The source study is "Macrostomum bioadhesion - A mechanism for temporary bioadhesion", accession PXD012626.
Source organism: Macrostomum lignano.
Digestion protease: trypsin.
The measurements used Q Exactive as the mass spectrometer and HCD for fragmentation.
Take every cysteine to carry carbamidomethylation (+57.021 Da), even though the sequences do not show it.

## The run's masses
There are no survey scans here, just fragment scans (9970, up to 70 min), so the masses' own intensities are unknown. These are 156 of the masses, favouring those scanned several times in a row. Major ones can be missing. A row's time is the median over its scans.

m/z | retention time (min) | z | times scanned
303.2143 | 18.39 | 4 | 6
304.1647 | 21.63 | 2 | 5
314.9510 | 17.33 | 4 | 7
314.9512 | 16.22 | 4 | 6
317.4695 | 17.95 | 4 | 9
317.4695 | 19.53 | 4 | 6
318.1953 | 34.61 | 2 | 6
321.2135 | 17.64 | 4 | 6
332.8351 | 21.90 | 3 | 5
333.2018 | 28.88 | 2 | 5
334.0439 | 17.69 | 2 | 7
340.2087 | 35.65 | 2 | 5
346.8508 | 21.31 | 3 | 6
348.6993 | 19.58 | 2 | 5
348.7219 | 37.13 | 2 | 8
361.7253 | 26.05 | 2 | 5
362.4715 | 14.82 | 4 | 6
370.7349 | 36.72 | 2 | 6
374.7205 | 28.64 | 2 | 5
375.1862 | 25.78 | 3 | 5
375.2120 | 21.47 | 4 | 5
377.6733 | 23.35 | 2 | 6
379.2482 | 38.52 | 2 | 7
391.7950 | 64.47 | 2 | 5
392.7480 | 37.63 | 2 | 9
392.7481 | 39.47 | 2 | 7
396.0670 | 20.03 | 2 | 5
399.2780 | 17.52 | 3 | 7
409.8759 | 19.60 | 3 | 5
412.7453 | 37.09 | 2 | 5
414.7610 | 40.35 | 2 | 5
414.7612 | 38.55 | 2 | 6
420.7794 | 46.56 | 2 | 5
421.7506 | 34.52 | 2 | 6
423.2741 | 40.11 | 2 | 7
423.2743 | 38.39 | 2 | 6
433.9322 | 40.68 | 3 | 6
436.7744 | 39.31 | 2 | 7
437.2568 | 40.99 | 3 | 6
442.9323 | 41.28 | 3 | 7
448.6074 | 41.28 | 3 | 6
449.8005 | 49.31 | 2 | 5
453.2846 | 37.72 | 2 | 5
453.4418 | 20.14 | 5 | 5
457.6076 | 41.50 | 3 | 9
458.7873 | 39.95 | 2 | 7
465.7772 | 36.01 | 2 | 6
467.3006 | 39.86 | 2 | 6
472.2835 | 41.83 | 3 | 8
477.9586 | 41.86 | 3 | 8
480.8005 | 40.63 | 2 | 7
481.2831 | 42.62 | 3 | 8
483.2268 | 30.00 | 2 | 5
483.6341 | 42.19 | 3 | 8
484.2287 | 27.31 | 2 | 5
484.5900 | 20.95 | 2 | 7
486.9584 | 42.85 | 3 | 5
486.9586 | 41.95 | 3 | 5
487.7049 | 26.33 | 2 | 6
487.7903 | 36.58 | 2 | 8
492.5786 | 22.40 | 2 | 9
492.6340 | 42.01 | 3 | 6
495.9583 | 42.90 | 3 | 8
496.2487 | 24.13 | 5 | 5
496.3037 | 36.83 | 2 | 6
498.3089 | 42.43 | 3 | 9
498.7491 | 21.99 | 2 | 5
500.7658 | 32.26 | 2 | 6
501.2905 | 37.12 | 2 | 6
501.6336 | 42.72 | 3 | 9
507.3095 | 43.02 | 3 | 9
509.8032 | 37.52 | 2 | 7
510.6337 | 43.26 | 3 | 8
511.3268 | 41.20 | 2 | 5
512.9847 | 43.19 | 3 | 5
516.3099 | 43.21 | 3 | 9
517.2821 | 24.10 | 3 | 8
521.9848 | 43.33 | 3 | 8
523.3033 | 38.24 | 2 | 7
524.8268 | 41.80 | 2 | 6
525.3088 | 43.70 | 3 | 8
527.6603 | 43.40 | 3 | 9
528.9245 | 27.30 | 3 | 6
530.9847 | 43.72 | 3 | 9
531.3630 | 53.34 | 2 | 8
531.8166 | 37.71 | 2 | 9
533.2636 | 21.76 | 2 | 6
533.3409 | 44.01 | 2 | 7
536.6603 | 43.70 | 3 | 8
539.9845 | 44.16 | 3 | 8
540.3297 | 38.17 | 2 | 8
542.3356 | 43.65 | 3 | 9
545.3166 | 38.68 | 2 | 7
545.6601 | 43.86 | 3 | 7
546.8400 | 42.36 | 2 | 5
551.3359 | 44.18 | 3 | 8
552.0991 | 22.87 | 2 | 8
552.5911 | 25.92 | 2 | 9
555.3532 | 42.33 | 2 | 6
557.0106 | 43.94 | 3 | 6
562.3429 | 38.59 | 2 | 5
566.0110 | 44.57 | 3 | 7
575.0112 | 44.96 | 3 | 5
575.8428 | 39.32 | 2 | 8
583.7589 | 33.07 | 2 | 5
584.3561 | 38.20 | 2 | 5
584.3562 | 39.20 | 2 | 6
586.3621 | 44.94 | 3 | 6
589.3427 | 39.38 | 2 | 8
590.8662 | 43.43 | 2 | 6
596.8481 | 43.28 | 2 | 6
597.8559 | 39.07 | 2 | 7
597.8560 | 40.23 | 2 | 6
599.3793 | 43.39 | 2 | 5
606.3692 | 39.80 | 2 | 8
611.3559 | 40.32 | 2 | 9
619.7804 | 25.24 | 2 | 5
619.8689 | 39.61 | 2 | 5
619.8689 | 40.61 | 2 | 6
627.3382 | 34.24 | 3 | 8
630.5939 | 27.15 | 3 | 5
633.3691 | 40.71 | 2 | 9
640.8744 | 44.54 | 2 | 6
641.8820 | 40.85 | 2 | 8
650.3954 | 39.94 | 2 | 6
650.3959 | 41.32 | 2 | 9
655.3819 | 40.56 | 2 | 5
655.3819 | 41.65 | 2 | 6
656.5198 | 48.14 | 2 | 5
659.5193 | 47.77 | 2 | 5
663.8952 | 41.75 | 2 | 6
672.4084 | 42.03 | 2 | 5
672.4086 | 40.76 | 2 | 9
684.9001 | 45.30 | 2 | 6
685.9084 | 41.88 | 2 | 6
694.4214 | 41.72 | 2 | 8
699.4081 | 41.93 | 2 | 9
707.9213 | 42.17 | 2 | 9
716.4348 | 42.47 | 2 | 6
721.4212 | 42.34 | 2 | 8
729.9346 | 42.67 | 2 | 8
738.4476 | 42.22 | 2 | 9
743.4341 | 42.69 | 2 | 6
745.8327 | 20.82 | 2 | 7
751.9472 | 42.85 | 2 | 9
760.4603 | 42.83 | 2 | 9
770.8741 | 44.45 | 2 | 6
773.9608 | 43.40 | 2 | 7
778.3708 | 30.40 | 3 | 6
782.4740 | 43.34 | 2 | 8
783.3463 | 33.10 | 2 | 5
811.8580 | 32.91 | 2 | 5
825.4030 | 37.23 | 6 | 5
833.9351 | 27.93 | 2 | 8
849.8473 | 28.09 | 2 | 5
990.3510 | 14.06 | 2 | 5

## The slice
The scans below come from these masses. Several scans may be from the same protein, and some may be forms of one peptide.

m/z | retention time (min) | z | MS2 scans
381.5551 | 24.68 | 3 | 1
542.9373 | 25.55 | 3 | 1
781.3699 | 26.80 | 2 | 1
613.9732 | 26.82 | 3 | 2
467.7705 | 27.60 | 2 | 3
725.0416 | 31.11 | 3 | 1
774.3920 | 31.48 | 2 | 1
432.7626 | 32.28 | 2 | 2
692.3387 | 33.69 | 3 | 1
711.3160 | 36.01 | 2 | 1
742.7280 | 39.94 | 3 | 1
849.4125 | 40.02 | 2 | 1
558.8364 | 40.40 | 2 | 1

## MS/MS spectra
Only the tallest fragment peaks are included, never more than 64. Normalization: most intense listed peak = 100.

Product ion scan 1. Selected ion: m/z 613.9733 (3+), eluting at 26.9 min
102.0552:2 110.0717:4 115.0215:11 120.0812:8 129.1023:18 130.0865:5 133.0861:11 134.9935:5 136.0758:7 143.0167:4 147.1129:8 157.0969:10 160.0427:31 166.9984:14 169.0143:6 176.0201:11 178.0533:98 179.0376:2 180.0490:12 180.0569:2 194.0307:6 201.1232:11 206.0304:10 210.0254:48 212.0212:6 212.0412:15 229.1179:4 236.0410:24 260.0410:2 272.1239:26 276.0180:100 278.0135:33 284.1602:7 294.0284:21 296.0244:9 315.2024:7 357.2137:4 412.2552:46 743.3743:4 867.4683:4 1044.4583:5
Interpretation: VGDLDDASSLSPRDPPAK
Confidence: 90%
Protein: VWFD domain-containing protein (A0A1I8GGF5)
Fragment annotation: y4 (412.2552), b3 (272.1239), a2 (129.1023), y2-NH3 (201.1232), b2 (157.0969), y1 (147.1129), y3 (315.2024), y1-NH3 (130.0865), y8 (867.4683)

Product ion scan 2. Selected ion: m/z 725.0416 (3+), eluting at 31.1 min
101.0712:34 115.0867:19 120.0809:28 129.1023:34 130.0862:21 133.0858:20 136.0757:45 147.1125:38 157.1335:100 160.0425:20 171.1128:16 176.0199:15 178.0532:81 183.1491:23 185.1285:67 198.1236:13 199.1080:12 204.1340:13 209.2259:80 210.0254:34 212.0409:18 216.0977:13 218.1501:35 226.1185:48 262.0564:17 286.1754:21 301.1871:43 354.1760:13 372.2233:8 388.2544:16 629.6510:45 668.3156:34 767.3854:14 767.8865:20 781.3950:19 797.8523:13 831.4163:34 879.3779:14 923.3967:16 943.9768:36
Interpretation: ALTPQQASVQSERCVEGLAK with an M+1 precursor
Confidence: 90%
Protein: VWFD domain-containing protein (A0A1I8GGF5)
Fragment annotation: a2 (157.1335), b2 (185.1285), y17(3+) (629.6510), y1 (147.1125), y17(2+) (943.9768), y2 (218.1501), imm(Q) (101.0712), y15(2+) (831.4163), y1-H2O (129.1023), b3 (286.1754), y1-NH3 (130.0862), y14(2+) 13C (767.8865), y4 (388.2544), y14(2+) (767.3854), int(PQQ) (354.1760)

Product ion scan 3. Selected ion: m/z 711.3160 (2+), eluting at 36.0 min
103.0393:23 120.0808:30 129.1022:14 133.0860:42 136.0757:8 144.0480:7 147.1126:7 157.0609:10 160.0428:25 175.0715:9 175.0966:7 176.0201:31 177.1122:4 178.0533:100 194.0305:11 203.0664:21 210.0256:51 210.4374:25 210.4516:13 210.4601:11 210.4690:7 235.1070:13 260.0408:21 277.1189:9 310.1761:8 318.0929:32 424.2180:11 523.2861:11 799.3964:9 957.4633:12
Interpretation: SDDFSAFEVNYK
Confidence: 99%
Protein: VWFD domain-containing protein (A0A1I8GGF5)
Fragment annotation: b3 (318.0929), imm(F) (120.0808), b2 (203.0664), y1-H2O (129.1022), y8 (957.4633), y3 (424.2180), y4 (523.2861), y6 (799.3964), a2 (175.0715), imm(Y) (136.0757), y2 (310.1761), y1 (147.1126)

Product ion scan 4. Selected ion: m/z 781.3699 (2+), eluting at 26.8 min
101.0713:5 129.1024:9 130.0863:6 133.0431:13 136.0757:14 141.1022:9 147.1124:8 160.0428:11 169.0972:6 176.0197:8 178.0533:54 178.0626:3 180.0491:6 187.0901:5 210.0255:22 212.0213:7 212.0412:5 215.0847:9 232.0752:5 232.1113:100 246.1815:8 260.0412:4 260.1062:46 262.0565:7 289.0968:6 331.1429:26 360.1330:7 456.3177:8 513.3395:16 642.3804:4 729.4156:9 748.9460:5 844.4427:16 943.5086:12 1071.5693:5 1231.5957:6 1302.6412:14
Interpretation: CVACQVDSEGPIVK
Confidence: 99%
Protein: VWFD domain-containing protein (A0A1I8GGF5)
Fragment annotation: a2 (232.1113), b2 (260.1062), b3 (331.1429), y5 (513.3395), y8 (844.4427), y12 (1302.6412), a1 (133.0431), y9 (943.5086), y1-H2O (129.1024), y7 (729.4156), y2 (246.1815), y1 (147.1124), y4 (456.3177), int(ACQ) (360.1330), y1-NH3 (130.0863), y11 (1231.5957), int(CQ) (289.0968), int(AC) (232.0752), y10 (1071.5693), imm(Q) (101.0713), y6 (642.3804)

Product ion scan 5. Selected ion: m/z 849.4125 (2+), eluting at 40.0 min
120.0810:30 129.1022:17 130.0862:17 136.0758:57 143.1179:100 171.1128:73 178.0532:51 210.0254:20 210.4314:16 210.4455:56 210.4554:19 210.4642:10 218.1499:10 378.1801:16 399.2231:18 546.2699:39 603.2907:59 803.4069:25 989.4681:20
Interpretation: AVIDYFADSLGPACAK
Confidence: 99%
Protein: VWFD domain-containing protein (A0A1I8GGF5)
Fragment annotation: a2 (143.1179), b2 (171.1128), y6 (603.2907), imm(Y) (136.0758), y5 (546.2699), imm(F) (120.0810), y8 (803.4069), y10 (989.4681), b4 (399.2231), y1-NH3 (130.0862), y1-H2O (129.1022), y3 (378.1801), y2 (218.1499)

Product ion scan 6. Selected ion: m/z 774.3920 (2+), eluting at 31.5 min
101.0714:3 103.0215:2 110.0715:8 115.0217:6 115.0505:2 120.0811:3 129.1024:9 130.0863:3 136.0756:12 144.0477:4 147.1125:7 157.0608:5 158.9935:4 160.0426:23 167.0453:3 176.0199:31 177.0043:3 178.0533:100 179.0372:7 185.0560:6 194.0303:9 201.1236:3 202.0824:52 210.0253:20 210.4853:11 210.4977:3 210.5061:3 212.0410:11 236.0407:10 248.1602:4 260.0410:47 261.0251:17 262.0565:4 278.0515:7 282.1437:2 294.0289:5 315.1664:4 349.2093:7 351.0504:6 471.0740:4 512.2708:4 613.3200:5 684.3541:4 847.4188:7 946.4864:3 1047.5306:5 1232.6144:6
Interpretation: SNIGQTVYATYTTK with an M+1 precursor
Confidence: 99%
Protein: PKD_channel domain-containing protein (A0A1I8GLP2)
Fragment annotation: b2 (202.0824), imm(Y) (136.0756), y1-H2O (129.1024), y7 (847.4188), y1 (147.1125), y3 (349.2093), b2-NH3 (185.0560), y11 (1232.6144), y5 (613.3200), y9 (1047.5306), b3 (315.1664), y4 (512.2708), y6 (684.3541), y2 (248.1602), y8 (946.4864), imm(Q) (101.0714), y1-NH3 (130.0863)

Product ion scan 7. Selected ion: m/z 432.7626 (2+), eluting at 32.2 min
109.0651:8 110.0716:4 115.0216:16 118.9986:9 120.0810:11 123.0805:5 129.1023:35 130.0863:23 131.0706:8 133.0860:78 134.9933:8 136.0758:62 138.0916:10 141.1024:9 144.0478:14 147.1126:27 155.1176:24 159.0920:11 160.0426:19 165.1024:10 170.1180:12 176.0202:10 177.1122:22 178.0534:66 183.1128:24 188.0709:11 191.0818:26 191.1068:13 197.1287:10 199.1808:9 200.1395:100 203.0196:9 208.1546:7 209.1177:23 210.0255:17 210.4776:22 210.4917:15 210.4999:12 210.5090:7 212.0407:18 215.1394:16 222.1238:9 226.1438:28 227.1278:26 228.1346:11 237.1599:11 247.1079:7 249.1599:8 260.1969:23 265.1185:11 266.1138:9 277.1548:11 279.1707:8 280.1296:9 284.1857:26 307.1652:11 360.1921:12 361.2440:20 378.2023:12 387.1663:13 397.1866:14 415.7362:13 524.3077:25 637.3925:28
Interpretation: NLLYTIK
Confidence: 95%
Protein: PKD_channel domain-containing protein (A0A1I8GLP2)
Fragment annotation: a2 (200.1395), imm(Y) (136.0758), y1-H2O (129.1023), y5 (637.3925), y1 (147.1126), y4 (524.3077), y1-NH3 (130.0863), y2 (260.1969), y3 (361.2440), int(LYT) (378.2023), int(LYT-H2O) (360.1921), b2 (228.1346)

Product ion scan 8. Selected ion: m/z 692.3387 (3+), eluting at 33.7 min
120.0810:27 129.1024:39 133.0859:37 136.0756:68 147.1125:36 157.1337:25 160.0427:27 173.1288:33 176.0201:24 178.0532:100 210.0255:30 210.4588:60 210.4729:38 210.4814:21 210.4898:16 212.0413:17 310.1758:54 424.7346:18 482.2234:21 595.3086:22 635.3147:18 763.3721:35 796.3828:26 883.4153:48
Interpretation: LYRSDQLDSLSSNIGDYK with an M+1 precursor
Confidence: 90%
Protein: PKD_channel domain-containing protein (A0A1I8GLP2)
Fragment annotation: imm(Y) (136.0756), y2 (310.1758), y8 (883.4153), y1-H2O (129.1024), y1 (147.1125), b6 (763.3721), y7 (796.3828), y5 (595.3086), y4 (482.2234), b5 (635.3147)

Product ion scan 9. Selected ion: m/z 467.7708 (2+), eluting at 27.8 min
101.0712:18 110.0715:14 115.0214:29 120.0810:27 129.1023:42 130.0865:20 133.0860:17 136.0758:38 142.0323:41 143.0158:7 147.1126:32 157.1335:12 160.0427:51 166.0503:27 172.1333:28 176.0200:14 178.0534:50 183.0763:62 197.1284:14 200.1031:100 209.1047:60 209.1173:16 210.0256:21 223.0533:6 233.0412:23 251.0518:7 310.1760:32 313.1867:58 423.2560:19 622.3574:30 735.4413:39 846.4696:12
Interpretation: AQLAQLYK
Confidence: 98%
Protein: VWFD domain-containing protein (A0A1I8GGF5)
Fragment annotation: b2 (200.1031), b2-NH3 (183.0763), b3 (313.1867), y1-H2O (129.1023), y6 (735.4413), imm(Y) (136.0758), y1 (147.1126), y2 (310.1760), y5 (622.3574), y1-NH3 (130.0865), y3 (423.2560), imm(Q) (101.0712), y7-NH3 (846.4696)

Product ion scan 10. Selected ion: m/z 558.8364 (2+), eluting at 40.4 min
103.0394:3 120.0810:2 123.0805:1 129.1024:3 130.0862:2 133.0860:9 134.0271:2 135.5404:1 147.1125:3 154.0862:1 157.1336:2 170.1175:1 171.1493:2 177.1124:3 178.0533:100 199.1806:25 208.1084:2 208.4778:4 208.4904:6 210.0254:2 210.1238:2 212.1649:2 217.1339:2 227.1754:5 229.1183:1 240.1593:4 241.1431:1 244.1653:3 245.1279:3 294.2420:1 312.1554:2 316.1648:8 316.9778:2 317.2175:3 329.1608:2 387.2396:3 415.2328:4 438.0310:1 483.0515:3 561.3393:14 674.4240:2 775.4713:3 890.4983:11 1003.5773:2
Interpretation: LLDTLPFAVK
Confidence: 99%
Protein: PKD_channel domain-containing protein (A0A1I8GLP2)
Fragment annotation: a2 (199.1806), y5 (561.3393), y8 (890.4983), int(PFA) (316.1648), b2 (227.1754), int(PFAV) (415.2328), y1-H2O (129.1024), y1 (147.1125), y7 (775.4713), y3 (317.2175), y1-NH3 (130.0862), y9 (1003.5773), y6 (674.4240), imm(F) (120.0810)

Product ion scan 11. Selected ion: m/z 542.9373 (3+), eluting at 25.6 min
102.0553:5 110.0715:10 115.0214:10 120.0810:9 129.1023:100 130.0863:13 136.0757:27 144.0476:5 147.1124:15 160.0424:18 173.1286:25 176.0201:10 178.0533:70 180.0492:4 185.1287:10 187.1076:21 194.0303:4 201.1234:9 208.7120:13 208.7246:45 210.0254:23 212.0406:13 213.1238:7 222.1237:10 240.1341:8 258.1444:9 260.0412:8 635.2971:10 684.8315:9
Interpretation: KKMFETM(ox)TQQNPK
Confidence: 35%
Could also be: KKM(ox)FETMTQQNPK (20%); none of these (45%)
Protein: VLIG-type G domain-containing protein (BOX15_Mlig012813g2, A0A267EUY3), if the peptide is right
Fragment annotation for the leading candidate: b2(2+) (129.1023), y1 (147.1124), y1-NH3 (130.0863), b10(2+) (635.2971), imm(F) (120.0810), imm(E) (102.0553)

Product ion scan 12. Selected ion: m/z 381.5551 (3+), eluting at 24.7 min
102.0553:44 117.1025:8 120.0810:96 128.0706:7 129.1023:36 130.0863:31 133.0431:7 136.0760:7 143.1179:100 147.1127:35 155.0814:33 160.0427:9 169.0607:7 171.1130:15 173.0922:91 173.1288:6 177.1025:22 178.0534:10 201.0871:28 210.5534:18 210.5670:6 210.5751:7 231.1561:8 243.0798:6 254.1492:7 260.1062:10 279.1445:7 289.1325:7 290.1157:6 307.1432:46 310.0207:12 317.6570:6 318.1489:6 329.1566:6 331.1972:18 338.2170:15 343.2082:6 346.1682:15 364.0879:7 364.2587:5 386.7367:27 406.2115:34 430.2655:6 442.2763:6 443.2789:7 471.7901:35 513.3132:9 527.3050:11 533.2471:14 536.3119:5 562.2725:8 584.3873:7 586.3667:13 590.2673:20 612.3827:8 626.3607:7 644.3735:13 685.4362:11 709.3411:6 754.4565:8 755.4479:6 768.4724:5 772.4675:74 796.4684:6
Interpretation: AEGISVRVPSK
Confidence: 99%
Protein: VWFD domain-containing protein (A0A1I8GGF5)
Fragment annotation: a2 (173.0922), y7 (772.4675), imm(E) (102.0553), y1-H2O (129.1023), y9(2+) (471.7901), y1 (147.1127), y1-NH3 (130.0863), b2 (201.0871), y7(2+) (386.7367), y3 (331.1972), y5 (586.3667), y6 (685.4362), y10-H2O(2+) (527.3050), y7-H2O (754.4565), y8(2+) (443.2789), int(SVRV) (442.2763), y4 (430.2655), y7-NH3 (755.4479), int(SVR) (343.2082), y10(2+) (536.3119)

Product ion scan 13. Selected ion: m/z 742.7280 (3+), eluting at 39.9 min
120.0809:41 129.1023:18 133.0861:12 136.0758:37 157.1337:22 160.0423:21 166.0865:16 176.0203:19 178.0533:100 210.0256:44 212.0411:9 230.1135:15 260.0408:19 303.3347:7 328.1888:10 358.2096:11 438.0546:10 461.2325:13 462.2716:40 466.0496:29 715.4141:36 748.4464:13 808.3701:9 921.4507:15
Interpretation: GWHSSGPVLVYTQVPGVPFAK
Confidence: 60%
Could also be: none of these (40%)
Protein: PKD_channel domain-containing protein (A0A1I8GLP2), if the peptide is right
Fragment annotation: imm(F) (120.0809), y4 (462.2716), imm(Y) (136.0758), y7 (715.4141), y1-H2O (129.1023), b9 (921.4507), b9(2+) (461.2325), y7(2+) (358.2096), b8 (808.3701)

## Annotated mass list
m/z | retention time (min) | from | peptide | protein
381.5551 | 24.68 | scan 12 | AEGISVRVPSK | VWFD domain-containing protein (A0A1I8GGF5)
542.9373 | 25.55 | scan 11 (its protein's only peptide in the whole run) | KKMFETM(ox)TQQNPK (only a guess) | VLIG-type G domain-containing protein (A0A267EUY3), if the peptide is right (rests on one peptide)
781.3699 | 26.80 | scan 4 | CVACQVDSEGPIVK | VWFD domain-containing protein (A0A1I8GGF5)
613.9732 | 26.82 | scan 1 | VGDLDDASSLSPRDPPAK | VWFD domain-containing protein (A0A1I8GGF5)
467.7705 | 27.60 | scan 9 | AQLAQLYK | VWFD domain-containing protein (A0A1I8GGF5)
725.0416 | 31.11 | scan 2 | ALTPQQASVQSERCVEGLAK with an M+1 precursor | VWFD domain-containing protein (A0A1I8GGF5)
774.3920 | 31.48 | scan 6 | SNIGQTVYATYTTK with an M+1 precursor | PKD_channel domain-containing protein (A0A1I8GLP2)
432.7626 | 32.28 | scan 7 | NLLYTIK | PKD_channel domain-containing protein (A0A1I8GLP2)
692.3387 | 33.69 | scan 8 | LYRSDQLDSLSSNIGDYK with an M+1 precursor | PKD_channel domain-containing protein (A0A1I8GLP2)
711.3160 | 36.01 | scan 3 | SDDFSAFEVNYK | VWFD domain-containing protein (A0A1I8GGF5)
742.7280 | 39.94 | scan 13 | GWHSSGPVLVYTQVPGVPFAK (uncertain) | PKD_channel domain-containing protein (A0A1I8GLP2), if the peptide is right
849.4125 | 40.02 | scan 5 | AVIDYFADSLGPACAK | VWFD domain-containing protein (A0A1I8GGF5)
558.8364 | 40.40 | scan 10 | LLDTLPFAVK | PKD_channel domain-containing protein (A0A1I8GLP2)

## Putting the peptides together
- Scans 1, 2, 3, 4, 5, 9 and 12: 7 peptides of VWFD domain-containing protein (A0A1I8GGF5). These scans cover residues 96-113, 378-385, 503-518, 967-986, 1024-1035 and 3623-3647 of its 3924 residues.
- Scans 6, 7, 8 and 10: 4 peptides of PKD_channel domain-containing protein (A0A1I8GLP2). These scans cover residues 669-682, 696-713, 904-913 and 1070-1076 of its 1631 residues. Scan 13 may belong here too.